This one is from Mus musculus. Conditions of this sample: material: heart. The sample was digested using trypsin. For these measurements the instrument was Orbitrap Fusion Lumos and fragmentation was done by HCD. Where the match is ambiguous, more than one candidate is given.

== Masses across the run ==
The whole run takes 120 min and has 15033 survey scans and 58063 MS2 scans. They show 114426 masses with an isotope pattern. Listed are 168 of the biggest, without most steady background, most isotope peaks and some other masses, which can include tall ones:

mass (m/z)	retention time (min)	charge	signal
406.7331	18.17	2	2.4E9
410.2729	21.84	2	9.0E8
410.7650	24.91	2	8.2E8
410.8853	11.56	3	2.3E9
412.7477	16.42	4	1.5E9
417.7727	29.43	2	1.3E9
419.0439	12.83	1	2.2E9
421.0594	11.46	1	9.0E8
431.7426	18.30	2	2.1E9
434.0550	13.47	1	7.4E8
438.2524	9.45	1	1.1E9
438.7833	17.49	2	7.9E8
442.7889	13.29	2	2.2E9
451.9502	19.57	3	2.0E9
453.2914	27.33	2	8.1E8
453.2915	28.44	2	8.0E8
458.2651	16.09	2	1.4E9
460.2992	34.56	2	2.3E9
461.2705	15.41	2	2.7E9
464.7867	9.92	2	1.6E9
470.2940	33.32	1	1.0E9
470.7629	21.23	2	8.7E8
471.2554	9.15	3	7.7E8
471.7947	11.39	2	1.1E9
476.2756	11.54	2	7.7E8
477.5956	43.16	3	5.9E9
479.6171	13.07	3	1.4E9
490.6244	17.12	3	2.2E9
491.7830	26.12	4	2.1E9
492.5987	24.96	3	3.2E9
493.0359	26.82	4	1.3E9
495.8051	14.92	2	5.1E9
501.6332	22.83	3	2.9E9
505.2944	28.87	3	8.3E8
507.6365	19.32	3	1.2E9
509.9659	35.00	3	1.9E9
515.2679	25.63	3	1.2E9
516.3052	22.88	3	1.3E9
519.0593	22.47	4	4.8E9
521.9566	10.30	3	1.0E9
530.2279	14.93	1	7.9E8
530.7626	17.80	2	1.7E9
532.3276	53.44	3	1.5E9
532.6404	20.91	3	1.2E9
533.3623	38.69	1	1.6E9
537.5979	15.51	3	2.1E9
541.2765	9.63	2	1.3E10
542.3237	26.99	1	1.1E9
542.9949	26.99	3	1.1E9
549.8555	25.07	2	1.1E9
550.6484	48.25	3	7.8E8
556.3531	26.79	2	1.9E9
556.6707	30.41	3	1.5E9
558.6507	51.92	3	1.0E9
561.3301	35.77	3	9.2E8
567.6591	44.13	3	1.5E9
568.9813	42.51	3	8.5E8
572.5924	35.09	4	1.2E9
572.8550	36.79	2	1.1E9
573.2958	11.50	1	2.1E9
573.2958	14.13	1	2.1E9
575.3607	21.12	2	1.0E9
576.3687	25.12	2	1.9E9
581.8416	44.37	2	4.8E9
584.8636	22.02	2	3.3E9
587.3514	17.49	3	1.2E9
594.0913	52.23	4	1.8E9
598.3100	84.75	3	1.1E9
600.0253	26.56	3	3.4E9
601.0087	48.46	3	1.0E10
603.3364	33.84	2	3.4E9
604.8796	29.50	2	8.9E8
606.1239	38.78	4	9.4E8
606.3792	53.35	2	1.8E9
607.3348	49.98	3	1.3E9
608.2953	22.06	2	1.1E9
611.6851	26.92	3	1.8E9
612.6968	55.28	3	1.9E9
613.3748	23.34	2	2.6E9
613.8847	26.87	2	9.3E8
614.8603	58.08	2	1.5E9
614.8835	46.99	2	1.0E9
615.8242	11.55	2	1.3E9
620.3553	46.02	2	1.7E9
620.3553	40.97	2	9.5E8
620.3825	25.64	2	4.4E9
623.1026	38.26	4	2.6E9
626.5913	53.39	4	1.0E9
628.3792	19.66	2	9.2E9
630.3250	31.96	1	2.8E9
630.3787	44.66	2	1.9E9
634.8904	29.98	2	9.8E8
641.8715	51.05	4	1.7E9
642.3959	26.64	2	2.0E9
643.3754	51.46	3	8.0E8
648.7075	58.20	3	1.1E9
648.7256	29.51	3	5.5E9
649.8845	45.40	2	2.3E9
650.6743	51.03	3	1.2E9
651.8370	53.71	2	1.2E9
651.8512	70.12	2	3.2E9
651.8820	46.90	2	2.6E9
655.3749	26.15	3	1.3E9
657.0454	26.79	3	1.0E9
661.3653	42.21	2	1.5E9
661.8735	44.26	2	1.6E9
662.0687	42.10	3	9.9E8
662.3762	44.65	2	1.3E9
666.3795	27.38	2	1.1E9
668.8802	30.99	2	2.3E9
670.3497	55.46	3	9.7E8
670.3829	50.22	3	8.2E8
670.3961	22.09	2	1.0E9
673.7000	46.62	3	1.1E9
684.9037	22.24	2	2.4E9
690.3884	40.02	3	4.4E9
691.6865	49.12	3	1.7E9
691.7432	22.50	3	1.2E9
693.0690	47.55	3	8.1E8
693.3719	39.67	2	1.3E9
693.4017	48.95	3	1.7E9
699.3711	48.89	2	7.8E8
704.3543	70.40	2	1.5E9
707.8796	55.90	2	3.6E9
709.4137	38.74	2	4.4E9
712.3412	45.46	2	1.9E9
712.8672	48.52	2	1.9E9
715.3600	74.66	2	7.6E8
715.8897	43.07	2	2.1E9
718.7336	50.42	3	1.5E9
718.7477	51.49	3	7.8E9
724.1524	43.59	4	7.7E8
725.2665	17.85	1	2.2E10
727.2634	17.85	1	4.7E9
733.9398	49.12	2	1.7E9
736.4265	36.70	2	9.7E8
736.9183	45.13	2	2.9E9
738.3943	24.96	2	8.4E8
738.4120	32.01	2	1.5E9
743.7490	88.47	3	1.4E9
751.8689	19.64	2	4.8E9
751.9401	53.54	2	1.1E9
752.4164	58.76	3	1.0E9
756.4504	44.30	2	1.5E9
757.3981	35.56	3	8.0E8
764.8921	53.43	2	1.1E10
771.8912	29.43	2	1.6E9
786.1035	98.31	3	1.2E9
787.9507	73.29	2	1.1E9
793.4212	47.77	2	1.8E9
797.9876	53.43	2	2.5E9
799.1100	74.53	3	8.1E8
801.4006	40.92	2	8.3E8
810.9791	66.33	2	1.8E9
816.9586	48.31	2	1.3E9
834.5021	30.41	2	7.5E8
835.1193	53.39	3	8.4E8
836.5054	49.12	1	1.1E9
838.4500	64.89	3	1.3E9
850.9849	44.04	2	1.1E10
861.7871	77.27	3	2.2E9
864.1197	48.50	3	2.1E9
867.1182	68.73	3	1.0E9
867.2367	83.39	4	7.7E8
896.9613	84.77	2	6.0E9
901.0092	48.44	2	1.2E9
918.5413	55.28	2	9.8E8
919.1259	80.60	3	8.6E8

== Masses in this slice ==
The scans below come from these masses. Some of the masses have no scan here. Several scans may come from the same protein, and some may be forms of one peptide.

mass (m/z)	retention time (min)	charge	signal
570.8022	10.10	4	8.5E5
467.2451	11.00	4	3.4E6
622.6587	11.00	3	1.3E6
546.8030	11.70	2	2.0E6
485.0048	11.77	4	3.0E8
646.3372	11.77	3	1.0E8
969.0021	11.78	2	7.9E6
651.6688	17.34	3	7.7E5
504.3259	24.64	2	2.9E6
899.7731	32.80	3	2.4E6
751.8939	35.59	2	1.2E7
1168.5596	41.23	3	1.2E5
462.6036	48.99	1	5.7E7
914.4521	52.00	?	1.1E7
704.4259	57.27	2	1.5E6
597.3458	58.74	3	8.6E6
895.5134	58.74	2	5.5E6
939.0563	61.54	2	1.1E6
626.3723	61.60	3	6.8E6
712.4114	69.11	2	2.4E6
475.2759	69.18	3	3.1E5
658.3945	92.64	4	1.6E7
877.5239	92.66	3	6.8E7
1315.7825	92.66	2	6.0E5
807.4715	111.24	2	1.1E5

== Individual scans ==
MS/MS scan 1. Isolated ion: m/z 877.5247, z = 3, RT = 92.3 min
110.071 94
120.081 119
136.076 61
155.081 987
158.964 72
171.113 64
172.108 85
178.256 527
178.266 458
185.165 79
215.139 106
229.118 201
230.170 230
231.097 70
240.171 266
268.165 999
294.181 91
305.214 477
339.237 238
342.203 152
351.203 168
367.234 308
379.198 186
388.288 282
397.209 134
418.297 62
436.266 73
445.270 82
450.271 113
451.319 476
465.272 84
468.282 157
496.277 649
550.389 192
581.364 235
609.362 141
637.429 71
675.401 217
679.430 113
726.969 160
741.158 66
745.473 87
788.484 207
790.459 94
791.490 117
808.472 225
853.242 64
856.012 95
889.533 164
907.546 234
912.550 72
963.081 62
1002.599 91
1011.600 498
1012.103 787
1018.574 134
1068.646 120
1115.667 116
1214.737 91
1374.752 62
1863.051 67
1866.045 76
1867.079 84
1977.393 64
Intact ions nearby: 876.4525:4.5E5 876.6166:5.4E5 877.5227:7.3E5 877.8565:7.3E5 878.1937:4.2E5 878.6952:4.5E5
Possible sequences:
* PGIVELPTLEELK[+304.2071]VEEVK[+304.2071]	confident
Annotation:
y1 451.319
y2 550.389
y3 679.430
y4 808.472
y5 907.546
y7^2 726.969
y8^2 791.490
y9^2 856.012
y10^2 912.550
y11^2 963.081
y12^2 1011.600
b2 155.081
b3 268.165
b4 367.234
b5 496.277
b6 609.362
y4-18 790.459
y5-18 889.533
y5-18^2 445.270
y12-18^2 1002.599
a3 240.171
a4 339.237
a5 468.282
a6 581.364
internal GI 171.113
internal TL 215.139
internal VE 229.118
internal IVE 342.203
whole tag 305.214
y12^2 iso1 1012.103

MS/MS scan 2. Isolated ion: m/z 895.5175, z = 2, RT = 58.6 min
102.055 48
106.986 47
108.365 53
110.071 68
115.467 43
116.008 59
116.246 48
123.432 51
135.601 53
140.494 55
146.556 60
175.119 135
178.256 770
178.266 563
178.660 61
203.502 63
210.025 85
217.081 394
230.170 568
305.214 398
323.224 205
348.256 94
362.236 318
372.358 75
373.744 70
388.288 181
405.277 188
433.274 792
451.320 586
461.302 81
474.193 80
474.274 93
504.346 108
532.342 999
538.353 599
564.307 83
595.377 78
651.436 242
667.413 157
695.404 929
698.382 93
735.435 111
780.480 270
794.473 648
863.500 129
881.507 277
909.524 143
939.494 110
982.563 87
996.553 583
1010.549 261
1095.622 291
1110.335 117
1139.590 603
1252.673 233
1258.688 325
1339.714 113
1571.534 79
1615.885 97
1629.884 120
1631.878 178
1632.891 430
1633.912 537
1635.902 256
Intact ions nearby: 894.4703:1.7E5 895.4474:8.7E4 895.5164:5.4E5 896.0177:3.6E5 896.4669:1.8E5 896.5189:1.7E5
Possible sequences:
* [+304.2071]-GAVYVSEELSK[+304.2071]	confident
Annotation:
y1 451.320
y2 538.353
y3 651.436
y4 780.480
y5 909.524
y6 996.553
y7 1095.622
y8 1258.688
b1 362.236
b2 433.274
b3 532.342
b4 695.404
b5 794.473
b6 881.507
b7 1010.549
b8 1139.590
b9 1252.673
b10 1339.714
b6-18 863.500
a2 405.277
a3 504.346
a4 667.413
internal SE 217.081
immonium E 102.055
whole tag 305.214

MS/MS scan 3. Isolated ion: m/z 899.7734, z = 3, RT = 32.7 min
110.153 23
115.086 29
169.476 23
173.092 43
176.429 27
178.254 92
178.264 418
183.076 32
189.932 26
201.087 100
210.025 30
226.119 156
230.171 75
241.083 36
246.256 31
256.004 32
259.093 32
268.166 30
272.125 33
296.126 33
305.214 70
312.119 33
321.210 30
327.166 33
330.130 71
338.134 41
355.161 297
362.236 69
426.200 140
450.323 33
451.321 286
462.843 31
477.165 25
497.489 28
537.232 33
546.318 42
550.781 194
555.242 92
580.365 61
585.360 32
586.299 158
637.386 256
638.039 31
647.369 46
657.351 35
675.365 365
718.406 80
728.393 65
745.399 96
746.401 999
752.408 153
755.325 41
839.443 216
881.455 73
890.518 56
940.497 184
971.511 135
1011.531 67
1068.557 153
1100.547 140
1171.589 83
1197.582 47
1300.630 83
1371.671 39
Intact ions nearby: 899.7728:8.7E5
Possible sequences:
* [+304.2071]-GPSEAPQEAEAEEGATSDGEK[+304.2071]	confident
Annotation:
y1 451.321
y2 580.365
y3 637.386
y4 752.408
y5 839.443
y6 940.497
y7 1011.531
y8 1068.557
y9 1197.582
b1 362.236
b3 546.318
b4 675.365
b5 746.401
b7 971.511
b8 1100.547
b9 1171.589
b10 1300.630
b11 1371.671
b4-18 657.351
b5-18 728.393
a4 647.369
a5 718.406
internal AT 173.092
internal EA-18 183.076
internal EA 201.087
internal PQ 226.119
internal EE-18 241.083
internal EE 259.093
internal AEA 272.125
internal EAE-18 312.119
internal EAE 330.130
internal PQE 355.161
internal EAPQ 426.200
internal PQEAE 555.242
whole tag 305.214

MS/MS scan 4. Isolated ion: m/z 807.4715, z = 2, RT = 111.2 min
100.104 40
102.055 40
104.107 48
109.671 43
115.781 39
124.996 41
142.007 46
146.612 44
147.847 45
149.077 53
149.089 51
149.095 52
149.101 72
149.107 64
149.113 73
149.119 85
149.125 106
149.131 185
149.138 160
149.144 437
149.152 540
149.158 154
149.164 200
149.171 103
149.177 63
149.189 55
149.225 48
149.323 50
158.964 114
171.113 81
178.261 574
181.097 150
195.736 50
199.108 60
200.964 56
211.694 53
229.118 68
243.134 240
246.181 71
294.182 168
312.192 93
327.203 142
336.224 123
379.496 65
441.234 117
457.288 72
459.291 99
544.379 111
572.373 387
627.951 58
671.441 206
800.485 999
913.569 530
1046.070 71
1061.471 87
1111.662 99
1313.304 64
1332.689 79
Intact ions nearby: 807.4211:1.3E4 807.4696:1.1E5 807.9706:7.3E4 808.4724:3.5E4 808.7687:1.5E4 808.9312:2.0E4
Possible sequences:
* [+304.2071]-PGIVELPTLEEL	confident
Annotation:
b2 459.291
b3 572.373
b4 671.441
b5 800.485
b6 913.569
b8 1111.662
y2-18 243.134
a3 544.379
internal LPT-18 294.182
internal LPT 312.192
internal ELPT 441.234
immonium E 102.055

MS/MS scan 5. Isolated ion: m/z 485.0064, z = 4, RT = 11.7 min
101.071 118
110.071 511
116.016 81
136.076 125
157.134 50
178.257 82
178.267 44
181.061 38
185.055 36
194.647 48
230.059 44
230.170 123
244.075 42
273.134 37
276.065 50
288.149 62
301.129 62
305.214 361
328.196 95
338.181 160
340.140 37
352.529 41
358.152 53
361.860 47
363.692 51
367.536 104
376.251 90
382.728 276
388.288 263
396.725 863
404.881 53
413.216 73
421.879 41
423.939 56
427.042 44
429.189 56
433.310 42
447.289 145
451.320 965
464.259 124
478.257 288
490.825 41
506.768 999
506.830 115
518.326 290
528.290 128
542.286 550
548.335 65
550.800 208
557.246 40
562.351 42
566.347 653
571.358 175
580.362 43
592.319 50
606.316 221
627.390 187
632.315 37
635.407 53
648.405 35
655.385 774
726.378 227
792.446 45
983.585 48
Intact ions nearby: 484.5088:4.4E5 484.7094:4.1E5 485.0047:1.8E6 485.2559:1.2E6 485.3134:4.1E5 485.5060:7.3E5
Possible sequences:
* [+304.2071]-AAAHHYGAQC[+57.0215]DK[+304.2071]	confident
Annotation:
y1 451.320
y2 566.347
y3 726.378
y3^2 363.692
b1 376.251
b2 447.289
b3 518.326
b4 655.385
b4^2 328.196
b5 792.446
b5^2 396.725
b6^2 478.257
b7^2 506.768
b7^3 338.181
b8^2 542.286
b8^3 361.860
b9^2 606.316
y1-18 433.310
y2-18 548.335
a4 627.390
internal HY-28 273.134
internal C[+57.0215]D 276.065
internal HY 301.129
internal HYG 358.152
internal HYGA 429.189
immonium Q 101.071
immonium H 110.071
immonium Y 136.076
whole tag 305.214

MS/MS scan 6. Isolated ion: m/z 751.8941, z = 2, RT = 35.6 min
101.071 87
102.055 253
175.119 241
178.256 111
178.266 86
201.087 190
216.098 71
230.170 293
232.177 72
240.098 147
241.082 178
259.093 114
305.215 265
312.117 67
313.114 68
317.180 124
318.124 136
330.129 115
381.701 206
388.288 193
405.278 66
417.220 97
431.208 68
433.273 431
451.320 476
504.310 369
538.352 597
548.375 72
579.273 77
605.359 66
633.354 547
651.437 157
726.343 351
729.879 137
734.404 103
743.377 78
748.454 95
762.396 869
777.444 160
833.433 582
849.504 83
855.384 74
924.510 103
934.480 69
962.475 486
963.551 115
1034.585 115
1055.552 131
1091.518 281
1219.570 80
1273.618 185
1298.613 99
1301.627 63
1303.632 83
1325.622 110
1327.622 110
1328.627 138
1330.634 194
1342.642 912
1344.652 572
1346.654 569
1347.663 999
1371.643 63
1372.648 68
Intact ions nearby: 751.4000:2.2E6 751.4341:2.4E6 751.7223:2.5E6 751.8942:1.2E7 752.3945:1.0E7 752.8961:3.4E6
Possible sequences:
* TNK[+304.2071]EFMLC[+57.0215]R	fairly confident
Annotation:
y1 175.119
y4 579.273
y5 726.343
y6 855.384
b2 216.098
b4 777.444
b5 924.510
b6 1055.552
y2-17 318.124
y3-17 431.208
precursor-17^2 743.377
immonium E 102.055
whole tag 305.215

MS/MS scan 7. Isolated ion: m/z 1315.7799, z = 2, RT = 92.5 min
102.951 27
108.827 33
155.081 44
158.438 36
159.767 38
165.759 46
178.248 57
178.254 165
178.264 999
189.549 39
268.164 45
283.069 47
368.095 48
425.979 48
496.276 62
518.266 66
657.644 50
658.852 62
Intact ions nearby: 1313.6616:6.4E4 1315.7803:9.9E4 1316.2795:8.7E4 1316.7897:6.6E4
The same neutral mass as scan 1, at another charge and at about the same time. Recurring here: that scan's b2, b3 and b5.
Possible sequences:
* PGIVELPTLEELK[+304.2071]VEEVK[+304.2071]	tentative
Annotation:
b2 155.081
b3 268.164
b5 496.276

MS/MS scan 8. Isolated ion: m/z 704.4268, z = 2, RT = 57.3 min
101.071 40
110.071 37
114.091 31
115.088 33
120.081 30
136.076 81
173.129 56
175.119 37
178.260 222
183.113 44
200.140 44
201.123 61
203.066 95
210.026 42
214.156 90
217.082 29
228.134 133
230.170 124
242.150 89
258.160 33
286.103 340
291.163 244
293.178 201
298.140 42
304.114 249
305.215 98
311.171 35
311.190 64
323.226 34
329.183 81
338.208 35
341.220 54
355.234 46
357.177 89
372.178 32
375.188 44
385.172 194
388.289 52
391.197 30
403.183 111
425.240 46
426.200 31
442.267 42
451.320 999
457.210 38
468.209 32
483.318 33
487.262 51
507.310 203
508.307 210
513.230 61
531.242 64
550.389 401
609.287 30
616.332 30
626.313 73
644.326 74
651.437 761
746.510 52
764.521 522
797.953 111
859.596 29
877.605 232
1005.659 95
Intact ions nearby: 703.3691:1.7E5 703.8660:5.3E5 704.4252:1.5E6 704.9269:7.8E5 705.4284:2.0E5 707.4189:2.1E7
Possible sequences:
* SDTVQLLTVK[+304.2071]	confident
Annotation:
y1 451.320
y2 550.389
y3 651.437
y4 764.521
y5 877.605
y6 1005.659
b2 203.066
b3 304.114
b4 403.183
b5 531.242
b6 644.326
y4-18 746.510
y5-18 859.596
b3-18 286.103
b4-18 385.172
b5-18 513.230
b6-18 626.313
a4 375.188
a6 616.332
internal TV-28 173.129
internal TV-18 183.113
internal VQ-28 200.140
internal TV 201.123
internal QL-28 214.156
internal DT 217.082
internal VQ 228.134
internal QL 242.150
internal TVQ-18 311.171
internal TVQ 329.183
internal VQL 341.220
internal QLL 355.234
internal TVQL 442.267
immonium Q 101.071
whole tag 305.215

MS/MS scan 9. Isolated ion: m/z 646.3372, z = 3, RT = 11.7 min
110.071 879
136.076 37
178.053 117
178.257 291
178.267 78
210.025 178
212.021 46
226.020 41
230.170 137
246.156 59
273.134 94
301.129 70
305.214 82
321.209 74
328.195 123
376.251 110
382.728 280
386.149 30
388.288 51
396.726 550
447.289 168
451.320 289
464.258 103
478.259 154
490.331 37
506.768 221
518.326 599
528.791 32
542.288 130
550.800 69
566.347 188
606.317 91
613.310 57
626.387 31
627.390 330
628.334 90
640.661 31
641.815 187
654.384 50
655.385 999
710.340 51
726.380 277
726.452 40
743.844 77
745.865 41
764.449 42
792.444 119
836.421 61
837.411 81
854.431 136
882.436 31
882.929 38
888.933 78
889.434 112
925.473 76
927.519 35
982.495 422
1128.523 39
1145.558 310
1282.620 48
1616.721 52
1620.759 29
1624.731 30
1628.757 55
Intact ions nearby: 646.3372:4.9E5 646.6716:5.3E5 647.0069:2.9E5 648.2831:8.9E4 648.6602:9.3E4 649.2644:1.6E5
Same neutral mass as scan 5, in a different charge state and at about the same time. Shared peaks include scan 5's b5^2, b6^2, b7^2, b8^2, b9^2, y1, y2 and y3.
Possible sequences:
* [+304.2071]-AAAHHYGAQC[+57.0215]DK[+304.2071]	confident
Annotation:
y1 451.320
y2 566.347
y3 726.380
y4 854.431
y5 925.473
y6 982.495
y7 1145.558
y8 1282.620
y8^2 641.815
y9^2 710.340
y10^2 745.865
b1 376.251
b2 447.289
b3 518.326
b4 655.385
b4^2 328.195
b5 792.444
b5^2 396.726
b6^2 478.259
b7^2 506.768
b8^2 542.288
b9^2 606.317
b11^2 743.844
y4-18 836.421
y4-17 837.411
y7-17 1128.523
a3 490.331
a4 627.390
a5 764.449
precursor-17^3 640.661
internal HY-28 273.134
internal HY 301.129
immonium H 110.071
immonium Y 136.076
whole tag 305.214

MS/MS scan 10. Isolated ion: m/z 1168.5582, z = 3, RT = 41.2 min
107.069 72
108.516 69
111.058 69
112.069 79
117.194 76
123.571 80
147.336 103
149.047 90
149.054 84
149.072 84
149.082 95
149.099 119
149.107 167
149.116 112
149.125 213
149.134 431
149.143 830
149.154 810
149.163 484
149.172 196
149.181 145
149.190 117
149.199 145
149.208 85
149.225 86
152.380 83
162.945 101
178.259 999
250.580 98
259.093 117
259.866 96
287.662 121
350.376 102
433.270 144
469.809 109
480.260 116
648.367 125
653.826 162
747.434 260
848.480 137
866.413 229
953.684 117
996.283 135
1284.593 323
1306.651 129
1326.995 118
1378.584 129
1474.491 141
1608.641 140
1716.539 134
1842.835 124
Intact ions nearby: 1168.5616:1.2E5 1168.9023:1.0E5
Possible sequences:
* [+304.2071]-QSQVTEEEAAAAQTEGPSTPSSFPAQEEHR	tentative
Annotation:
y7 866.413
y11 1284.593
b1 433.270
b3 648.367
b4 747.434
b5 848.480
b9 1306.651

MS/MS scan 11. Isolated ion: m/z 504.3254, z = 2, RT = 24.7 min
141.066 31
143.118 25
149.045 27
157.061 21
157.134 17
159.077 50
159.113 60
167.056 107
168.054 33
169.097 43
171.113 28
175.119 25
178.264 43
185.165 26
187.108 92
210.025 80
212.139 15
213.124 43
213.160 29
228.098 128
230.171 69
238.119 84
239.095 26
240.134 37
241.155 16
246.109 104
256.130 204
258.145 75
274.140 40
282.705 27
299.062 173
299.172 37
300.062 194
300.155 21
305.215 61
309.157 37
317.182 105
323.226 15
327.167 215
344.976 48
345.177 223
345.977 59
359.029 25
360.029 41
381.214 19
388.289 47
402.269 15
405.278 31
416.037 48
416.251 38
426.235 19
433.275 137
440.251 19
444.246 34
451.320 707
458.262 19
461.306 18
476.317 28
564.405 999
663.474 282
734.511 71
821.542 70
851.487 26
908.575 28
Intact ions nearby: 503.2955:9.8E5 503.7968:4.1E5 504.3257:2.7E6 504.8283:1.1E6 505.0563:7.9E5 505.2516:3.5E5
Possible sequences:
* VSSAVLK[+304.2071]	confident
Annotation:
y1 451.320
y2 564.405
y3 663.474
y4 734.511
y5 821.542
y6 908.575
b2 187.108
b3 274.140
b4 345.177
b5 444.246
y5-18^2 402.269
b2-18 169.097
b3-18 256.130
b4-18 327.167
b5-18 426.235
a2 159.113
a4 317.182
a5 416.251
internal SA-18 141.066
internal AV-28 143.118
internal SA 159.077
internal AV 171.113
internal VL-28 185.165
internal VL 213.160
internal SSA-18 228.098
internal SAV-18 240.134
internal SSA 246.109
internal SAV 258.145
whole tag 305.215

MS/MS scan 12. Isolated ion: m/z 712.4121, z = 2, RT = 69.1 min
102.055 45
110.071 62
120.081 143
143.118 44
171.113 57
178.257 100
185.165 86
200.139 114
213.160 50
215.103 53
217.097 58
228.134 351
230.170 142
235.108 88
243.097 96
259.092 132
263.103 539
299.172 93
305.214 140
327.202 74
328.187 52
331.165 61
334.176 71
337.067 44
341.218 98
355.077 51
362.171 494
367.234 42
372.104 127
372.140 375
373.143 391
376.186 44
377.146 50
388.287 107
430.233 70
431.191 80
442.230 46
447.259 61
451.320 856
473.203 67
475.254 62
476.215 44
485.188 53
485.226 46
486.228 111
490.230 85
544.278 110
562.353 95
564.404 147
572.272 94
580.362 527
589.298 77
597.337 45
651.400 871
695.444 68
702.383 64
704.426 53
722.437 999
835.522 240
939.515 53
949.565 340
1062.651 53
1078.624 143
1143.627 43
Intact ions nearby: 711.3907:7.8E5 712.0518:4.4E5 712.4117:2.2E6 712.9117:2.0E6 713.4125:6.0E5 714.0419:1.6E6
Possible sequences:
* FDVINLAAEK[+304.2071]	confident
Annotation:
y1 451.320
y2 580.362
y3 651.400
y4 722.437
y5 835.522
y6 949.565
y7 1062.651
b2 263.103
b3 362.171
b4 475.254
b5 589.298
b6 702.383
y2-18 562.353
y4-18 704.426
b5-17 572.272
a2 235.108
a3 334.176
a4 447.259
internal VI-28 185.165
internal IN-28 200.139
internal VI 213.160
internal DV 215.103
internal IN 228.134
internal NLA 299.172
internal VIN 327.202
internal DVI 328.187
internal INL 341.218
internal DVIN 442.230
immonium E 102.055
immonium F 120.081
whole tag 305.214

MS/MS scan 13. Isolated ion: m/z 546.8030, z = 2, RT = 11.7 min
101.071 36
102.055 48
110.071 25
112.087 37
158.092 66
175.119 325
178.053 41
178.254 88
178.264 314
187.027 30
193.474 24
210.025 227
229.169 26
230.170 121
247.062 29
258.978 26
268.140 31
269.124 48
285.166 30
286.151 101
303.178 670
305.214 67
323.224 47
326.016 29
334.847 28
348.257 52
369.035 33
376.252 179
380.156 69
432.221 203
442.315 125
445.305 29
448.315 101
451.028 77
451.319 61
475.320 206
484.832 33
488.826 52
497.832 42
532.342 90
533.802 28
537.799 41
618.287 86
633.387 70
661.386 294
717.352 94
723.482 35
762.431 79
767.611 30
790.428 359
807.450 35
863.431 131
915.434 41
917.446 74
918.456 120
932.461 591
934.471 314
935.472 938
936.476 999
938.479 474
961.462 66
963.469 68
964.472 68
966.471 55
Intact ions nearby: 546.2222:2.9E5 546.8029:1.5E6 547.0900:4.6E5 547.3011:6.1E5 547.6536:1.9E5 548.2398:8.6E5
Possible sequences:
* [+304.2071]-AVGEEQR	confident
Annotation:
y1 175.119
y2 303.178
y3 432.221
y5 618.287
y6 717.352
b1 376.252
b2 475.320
b3 532.342
b4 661.386
b5 790.428
y1-17 158.092
y2-18 285.166
y2-17 286.151
a1 348.257
a4 633.387
a5 762.431
precursor-18^2 537.799
immonium Q 101.071
immonium E 102.055
immonium R-17 112.087
whole tag 305.214

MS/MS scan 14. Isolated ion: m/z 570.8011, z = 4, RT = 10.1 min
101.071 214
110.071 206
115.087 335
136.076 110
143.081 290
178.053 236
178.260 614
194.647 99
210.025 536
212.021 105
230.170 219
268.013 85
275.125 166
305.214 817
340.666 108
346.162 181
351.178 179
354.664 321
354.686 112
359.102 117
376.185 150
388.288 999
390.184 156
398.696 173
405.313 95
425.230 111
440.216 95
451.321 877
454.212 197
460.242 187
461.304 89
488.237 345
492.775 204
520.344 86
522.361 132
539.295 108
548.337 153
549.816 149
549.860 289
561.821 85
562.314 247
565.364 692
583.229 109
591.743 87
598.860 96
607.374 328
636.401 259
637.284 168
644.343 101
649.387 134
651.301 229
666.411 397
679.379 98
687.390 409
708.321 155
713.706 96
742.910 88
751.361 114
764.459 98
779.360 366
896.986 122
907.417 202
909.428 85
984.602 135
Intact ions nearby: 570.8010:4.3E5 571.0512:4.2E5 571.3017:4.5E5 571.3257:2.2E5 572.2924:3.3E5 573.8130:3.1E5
Possible sequences:
* AAAHHYGAQC[+57.0215]DK[+304.2071]TNK[+304.2071]	confident
Annotation:
y1 451.321
y2 565.364
y3 666.411
y4^2 549.860
y5^2 607.374
y6^2 687.390
y10^2 896.986
b2 143.081
b4 351.178
b5 488.237
b6 651.301
b7 708.321
b7^2 354.664
b8 779.360
b8^2 390.184
b9 907.417
b9^2 454.212
b11^2 591.743
y2-17 548.337
y3-17 649.387
y5-17^2 598.860
y7-17^2 742.910
b11-17^2 583.229
a2 115.087
a5 460.242
a8 751.361
internal HH 275.125
internal AHH 346.162
immonium Q 101.071
immonium H 110.071
immonium Y 136.076
whole tag 305.214

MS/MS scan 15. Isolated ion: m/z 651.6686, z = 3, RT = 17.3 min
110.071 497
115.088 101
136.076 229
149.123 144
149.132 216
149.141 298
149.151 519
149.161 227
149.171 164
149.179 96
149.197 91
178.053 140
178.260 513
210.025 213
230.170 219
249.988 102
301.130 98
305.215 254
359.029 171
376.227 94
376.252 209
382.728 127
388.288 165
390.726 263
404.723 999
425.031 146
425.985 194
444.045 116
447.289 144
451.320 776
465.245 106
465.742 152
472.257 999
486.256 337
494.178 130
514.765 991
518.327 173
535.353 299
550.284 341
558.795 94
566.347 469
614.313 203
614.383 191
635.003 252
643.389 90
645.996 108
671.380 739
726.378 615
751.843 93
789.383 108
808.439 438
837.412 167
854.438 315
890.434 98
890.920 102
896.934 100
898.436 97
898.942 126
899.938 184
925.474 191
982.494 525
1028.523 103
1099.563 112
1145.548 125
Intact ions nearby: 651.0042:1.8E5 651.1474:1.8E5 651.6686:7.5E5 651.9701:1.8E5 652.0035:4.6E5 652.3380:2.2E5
Against scan 5, this peptide measures about 15.99 Da heavier. The peaks in common include scan 5's b1, b2, b3, y1, y2 and y3. Shifted by that mass, divided by the ion's charge: that scan's b4 to 671.380, b5 to 808.439, b5^2 to 404.723, b6^2 to 486.256, b7^2 to 514.765.
Possible sequences:
* [+304.2071]-AAAH[+15.9949]HYGAQC[+57.0215]DK[+304.2071]	fairly confident
Annotation:
y1 451.320
y2 566.347
y3 726.378
y4 854.438
y5 925.474
y6 982.494
y7 1145.548
y11^2 789.383
b1 376.252
b2 447.289
b3 518.327
b4 671.380
b5 808.439
b5^2 404.723
b6^2 486.256
b7 1028.523
b7^2 514.765
b8 1099.563
b8^2 550.284
b9^2 614.313
b11^2 751.843
y4-17 837.412
a4 643.389
precursor-17^3 645.996
internal HY 301.130
immonium H 110.071
immonium Y 136.076
whole tag 305.215

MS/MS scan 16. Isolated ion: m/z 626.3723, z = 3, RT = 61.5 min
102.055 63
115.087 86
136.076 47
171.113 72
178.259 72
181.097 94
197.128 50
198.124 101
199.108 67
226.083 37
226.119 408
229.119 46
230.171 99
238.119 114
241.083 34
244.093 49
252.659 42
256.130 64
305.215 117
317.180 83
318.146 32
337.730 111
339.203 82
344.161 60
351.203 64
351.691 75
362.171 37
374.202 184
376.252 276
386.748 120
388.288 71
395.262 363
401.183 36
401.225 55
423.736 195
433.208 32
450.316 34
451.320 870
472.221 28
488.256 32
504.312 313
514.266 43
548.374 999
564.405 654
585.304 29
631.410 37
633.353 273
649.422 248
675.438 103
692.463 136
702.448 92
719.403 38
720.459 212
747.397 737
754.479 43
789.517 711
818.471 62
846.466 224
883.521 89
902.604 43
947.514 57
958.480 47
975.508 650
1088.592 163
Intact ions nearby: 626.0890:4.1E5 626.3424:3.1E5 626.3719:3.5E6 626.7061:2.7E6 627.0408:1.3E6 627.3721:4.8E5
Possible sequences:
* [+304.2071]-AQENVELPQLK[+304.2071]	confident
Annotation:
y1 451.320
y2 564.405
y3 692.463
y4 789.517
y4^2 395.262
y5 902.604
b1 376.252
b2 504.312
b3 633.353
b4 747.397
b5 846.466
b6 975.508
b7 1088.592
y3-17 675.438
y4-17^2 386.748
b6-17 958.480
a4 719.403
a5 818.471
a6 947.514
internal PQ-28 198.124
internal EN-18 226.083
internal PQ 226.119
internal VE 229.119
internal EN 244.093
internal LPQ 339.203
immonium E 102.055
whole tag 305.215

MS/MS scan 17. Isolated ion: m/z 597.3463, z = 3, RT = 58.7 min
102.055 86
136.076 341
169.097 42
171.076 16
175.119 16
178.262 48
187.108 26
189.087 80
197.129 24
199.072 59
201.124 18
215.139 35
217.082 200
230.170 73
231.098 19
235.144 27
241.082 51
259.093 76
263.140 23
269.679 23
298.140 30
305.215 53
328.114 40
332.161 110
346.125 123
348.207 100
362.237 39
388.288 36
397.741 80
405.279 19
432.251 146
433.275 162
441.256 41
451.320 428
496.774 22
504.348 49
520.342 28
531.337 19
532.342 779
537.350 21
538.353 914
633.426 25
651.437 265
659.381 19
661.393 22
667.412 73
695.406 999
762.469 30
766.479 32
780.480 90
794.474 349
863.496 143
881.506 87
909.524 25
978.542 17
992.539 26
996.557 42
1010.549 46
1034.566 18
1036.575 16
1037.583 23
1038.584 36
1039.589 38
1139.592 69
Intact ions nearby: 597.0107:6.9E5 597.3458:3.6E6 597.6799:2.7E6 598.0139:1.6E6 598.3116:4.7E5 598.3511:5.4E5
Same neutral mass as scan 2, at another charge and at about the same time. Shared peaks include scan 2's b7, b8, y1, y2, y3, y4, y5 and y6.
Possible sequences:
* [+304.2071]-GAVYVSEELSK[+304.2071]	confident
Annotation:
y1 451.320
y2 538.353
y2^2 269.679
y3 651.437
y4 780.480
y5 909.524
y6 996.557
b1 362.237
b2 433.275
b3 532.342
b4 695.406
b5 794.474
b6 881.506
b7 1010.549
b8 1139.592
y2-18 520.342
y3-18 633.426
y4-18 762.469
y6-18 978.542
b6-18 863.496
b7-18 992.539
a2 405.279
a3 504.348
a4 667.412
a5 766.479
internal VS-18 169.097
internal VS 187.108
internal SE-28 189.087
internal SE-18 199.072
internal LS 201.124
internal SE 217.082
internal EE-28 231.098
internal VY-28 235.144
internal EE-18 241.082
internal EE 259.093
internal VY 263.140
internal SEE-18 328.114
internal SEE 346.125
immonium E 102.055
immonium Y 136.076
whole tag 305.215

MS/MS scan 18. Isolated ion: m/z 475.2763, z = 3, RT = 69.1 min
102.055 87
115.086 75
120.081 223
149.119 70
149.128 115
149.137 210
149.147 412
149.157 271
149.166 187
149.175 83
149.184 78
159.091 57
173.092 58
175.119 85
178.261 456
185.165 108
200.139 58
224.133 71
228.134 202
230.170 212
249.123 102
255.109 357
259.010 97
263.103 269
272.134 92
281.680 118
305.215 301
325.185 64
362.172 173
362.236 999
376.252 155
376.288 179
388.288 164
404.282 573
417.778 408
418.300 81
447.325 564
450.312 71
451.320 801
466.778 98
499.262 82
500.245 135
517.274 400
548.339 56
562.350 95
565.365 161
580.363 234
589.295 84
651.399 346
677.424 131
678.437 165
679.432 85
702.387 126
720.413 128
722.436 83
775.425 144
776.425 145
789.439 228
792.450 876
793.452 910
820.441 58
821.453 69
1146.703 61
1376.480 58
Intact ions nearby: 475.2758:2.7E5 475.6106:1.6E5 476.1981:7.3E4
Same neutral mass as scan 12, in a different charge state and at about the same time. Shared peaks include that scan's b2, b3, b5, b6, y1, y2, y3 and y4.
Possible sequences:
* FDVINLAAEK[+304.2071]	confident
Annotation:
y1 451.320
y2 580.363
y3 651.399
y4 722.436
b2 263.103
b3 362.172
b5 589.295
b6 702.387
y2-18 562.350
y2-18^2 281.680
immonium E 102.055
immonium F 120.081
whole tag 305.215

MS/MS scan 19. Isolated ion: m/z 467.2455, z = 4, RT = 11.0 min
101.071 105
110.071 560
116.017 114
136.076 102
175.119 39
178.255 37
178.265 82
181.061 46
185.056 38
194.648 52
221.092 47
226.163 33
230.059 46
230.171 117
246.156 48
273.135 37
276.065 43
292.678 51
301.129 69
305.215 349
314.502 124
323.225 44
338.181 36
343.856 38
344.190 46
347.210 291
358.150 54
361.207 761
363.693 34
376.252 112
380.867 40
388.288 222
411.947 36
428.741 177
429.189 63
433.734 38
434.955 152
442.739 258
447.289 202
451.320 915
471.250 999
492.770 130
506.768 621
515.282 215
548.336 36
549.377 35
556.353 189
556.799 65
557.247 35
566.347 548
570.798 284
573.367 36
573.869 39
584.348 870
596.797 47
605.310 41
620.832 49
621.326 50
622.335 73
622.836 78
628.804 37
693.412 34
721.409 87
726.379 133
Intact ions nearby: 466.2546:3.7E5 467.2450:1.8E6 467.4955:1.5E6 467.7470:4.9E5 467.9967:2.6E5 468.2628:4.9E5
Against scan 9, the neutral mass is about 71.04 Da lighter. The peaks in common include that scan's b1, b2, y1, y2 and y3. Moved by the same mass, divided by the ion's charge: scan 9's b4 to 584.348 (b3 here), b4^2 to 292.678 (b3^2 here), b5 to 721.409 (b4 here), b5^2 to 361.207 (b4^2 here), b6^2 to 442.739 (b5^2 here).
Possible sequences:
* [+304.2071]-AAHHYGAQC[+57.0215]DK[+304.2071]	confident
Annotation:
y1 451.320
y1^2 226.163
y2 566.347
y3 726.379
y3^2 363.693
b1 376.252
b2 447.289
b3 584.348
b3^2 292.678
b4 721.409
b4^2 361.207
b5^2 442.739
b6^2 471.250
b6^3 314.502
b7^2 506.768
b7^3 338.181
b8^2 570.798
b8^3 380.867
y2-18 548.336
b5-18^2 433.734
a3 556.353
a4 693.412
internal YG 221.092
internal HY-28 273.135
internal C[+57.0215]D 276.065
internal HY 301.129
internal HYG 358.150
internal HYGA 429.189
immonium Q 101.071
immonium H 110.071
immonium Y 136.076
whole tag 305.215

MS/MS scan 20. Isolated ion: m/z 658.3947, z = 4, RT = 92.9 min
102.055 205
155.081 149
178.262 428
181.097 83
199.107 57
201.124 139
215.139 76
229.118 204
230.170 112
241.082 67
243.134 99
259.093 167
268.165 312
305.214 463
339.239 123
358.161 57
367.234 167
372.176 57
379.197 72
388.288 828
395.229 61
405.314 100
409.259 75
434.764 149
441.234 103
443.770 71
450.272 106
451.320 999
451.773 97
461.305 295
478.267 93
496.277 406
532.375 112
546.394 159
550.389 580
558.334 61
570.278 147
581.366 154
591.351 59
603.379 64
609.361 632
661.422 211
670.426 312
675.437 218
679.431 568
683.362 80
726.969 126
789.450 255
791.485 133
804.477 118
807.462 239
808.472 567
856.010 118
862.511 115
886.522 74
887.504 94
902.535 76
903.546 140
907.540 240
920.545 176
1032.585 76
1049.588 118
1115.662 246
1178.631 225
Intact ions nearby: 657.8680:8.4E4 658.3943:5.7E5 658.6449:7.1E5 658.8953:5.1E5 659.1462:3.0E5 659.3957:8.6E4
Same neutral mass as scan 1, at another charge. The peaks in common include that scan's y1, y2, y3, y4, y5, y7^2, y8^2 and y9^2.
Possible sequences:
* PGIVELPTLEELK[+304.2071]VEEVK[+304.2071]	confident
Annotation:
y1 451.320
y2 550.389
y3 679.431
y4 808.472
y5 907.540
y6^2 670.426
y7^2 726.969
y8^2 791.485
y9^2 856.010
b2 155.081
b3 268.165
b4 367.234
b5 496.277
b6 609.361
b8 807.462
b9 920.545
b10 1049.588
b11 1178.631
b13^2 862.511
y2-18 532.375
y3-18 661.422
b5-18 478.267
b6-18 591.351
b8-18 789.450
b9-18 902.535
b16-17^2 1032.585
a4 339.239
a6 581.366
internal PT-18 181.097
internal PT 199.107
internal VE-28 201.124
internal TL 215.139
internal VE 229.118
internal EE-18 241.082
internal EL 243.134
internal EE 259.093
internal VEE 358.161
internal LEE 372.176
internal ELPT 441.234
internal LK[+304.2071] 546.394
internal PTLEE 570.278
internal ELK[+304.2071] 675.437
internal PTLEEL 683.362
internal EELK[+304.2071] 804.477
immonium E 102.055
whole tag 305.214

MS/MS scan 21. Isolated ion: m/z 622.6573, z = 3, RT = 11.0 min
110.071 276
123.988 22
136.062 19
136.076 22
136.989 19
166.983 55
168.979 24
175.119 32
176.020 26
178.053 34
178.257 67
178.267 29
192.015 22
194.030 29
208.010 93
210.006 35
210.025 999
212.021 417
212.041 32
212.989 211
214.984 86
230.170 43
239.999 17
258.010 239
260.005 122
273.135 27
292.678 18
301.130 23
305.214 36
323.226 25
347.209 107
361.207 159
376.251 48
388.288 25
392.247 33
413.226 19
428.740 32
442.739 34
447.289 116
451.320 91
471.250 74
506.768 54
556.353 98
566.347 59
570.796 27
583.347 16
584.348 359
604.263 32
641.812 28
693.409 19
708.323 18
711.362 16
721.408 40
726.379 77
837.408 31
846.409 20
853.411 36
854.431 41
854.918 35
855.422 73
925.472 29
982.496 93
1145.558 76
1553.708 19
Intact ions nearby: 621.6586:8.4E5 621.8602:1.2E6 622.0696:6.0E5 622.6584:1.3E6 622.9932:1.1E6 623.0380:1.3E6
Same neutral mass as scan 19, in a different charge state and at about the same time. The peaks in common include scan 19's b4^2, b5^2, b6^2, b7^2, b8^2, y1, y2 and y3.
Possible sequences:
* [+304.2071]-AAHHYGAQC[+57.0215]DK[+304.2071]	confident
Annotation:
y1 451.320
y2 566.347
y3 726.379
y4 854.431
y5 925.472
y6 982.496
y7 1145.558
y8^2 641.812
b1 376.251
b2 447.289
b3 584.348
b3^2 292.678
b4 721.408
b4^2 361.207
b5^2 442.739
b6^2 471.250
b7^2 506.768
b8^2 570.796
b10^2 708.323
y4-17 837.408
a3 556.353
a4 693.409
immonium H 110.071
immonium Y 136.076
whole tag 305.214

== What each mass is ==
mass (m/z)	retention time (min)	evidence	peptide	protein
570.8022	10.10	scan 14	AAAHHYGAQC[+57.0215]DK[+304.2071]TNK[+304.2071]	Ndufa8
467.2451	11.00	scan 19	[+304.2071]-AAHHYGAQC[+57.0215]DK[+304.2071]	Ndufa8
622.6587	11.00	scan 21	[+304.2071]-AAHHYGAQC[+57.0215]DK[+304.2071]	Ndufa8
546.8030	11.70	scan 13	[+304.2071]-AVGEEQR	Akap12
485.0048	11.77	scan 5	[+304.2071]-AAAHHYGAQC[+57.0215]DK[+304.2071]	Ndufa8
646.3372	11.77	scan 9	[+304.2071]-AAAHHYGAQC[+57.0215]DK[+304.2071]	Ndufa8
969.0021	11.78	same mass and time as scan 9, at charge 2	[+304.2071]-AAAHHYGAQC[+57.0215]DK[+304.2071]	Ndufa8
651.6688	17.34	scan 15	[+304.2071]-AAAH[+15.9949]HYGAQC[+57.0215]DK[+304.2071]	Ndufa8
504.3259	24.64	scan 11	VSSAVLK[+304.2071]	Ndufa8
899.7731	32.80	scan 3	[+304.2071]-GPSEAPQEAEAEEGATSDGEK[+304.2071]	Akap12
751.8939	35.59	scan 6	TNK[+304.2071]EFMLC[+57.0215]R	Ndufa8
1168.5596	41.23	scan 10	[+304.2071]-QSQVTEEEAAAAQTEGPSTPSSFPAQEEHR (uncertain)	Akap12, if the peptide is right
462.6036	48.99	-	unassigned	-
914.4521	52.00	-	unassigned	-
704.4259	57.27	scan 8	SDTVQLLTVK[+304.2071]	Akap12
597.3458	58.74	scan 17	[+304.2071]-GAVYVSEELSK[+304.2071]	Akap12
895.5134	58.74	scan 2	[+304.2071]-GAVYVSEELSK[+304.2071]	Akap12
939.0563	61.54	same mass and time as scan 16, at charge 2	[+304.2071]-AQENVELPQLK[+304.2071]	Akap12
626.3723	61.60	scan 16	[+304.2071]-AQENVELPQLK[+304.2071]	Akap12
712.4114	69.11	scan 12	FDVINLAAEK[+304.2071]	Prkag1 (or a close relative)
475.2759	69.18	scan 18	FDVINLAAEK[+304.2071]	Prkag1 (or a close relative)
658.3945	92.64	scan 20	PGIVELPTLEELK[+304.2071]VEEVK[+304.2071]	Ndufa8
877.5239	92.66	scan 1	PGIVELPTLEELK[+304.2071]VEEVK[+304.2071]	Ndufa8
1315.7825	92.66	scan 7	PGIVELPTLEELK[+304.2071]VEEVK[+304.2071] (uncertain)	Ndufa8, if the peptide is right
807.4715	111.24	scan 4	[+304.2071]-PGIVELPTLEEL	Ndufa8

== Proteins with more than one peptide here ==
- Scans 1, 4, 5, 6, 9, 11, 14, 15, 19, 20 and 21: 7 peptides of NADH dehydrogenase [ubiquinone] 1 alpha subcomplex subunit 8 (Ndufa8, Q9DCJ5). These scans cover residues 2-47 of its 172 residues. Scan 7 may belong here too.
- Scans 2, 3, 8, 13, 16 and 17: 5 peptides of A-kinase anchor protein 12 (Akap12, Q9WTQ5). These scans cover residues 175-184, 568-588, 645-651 and 845-866 of its 1684 residues. Scan 10 may belong here too.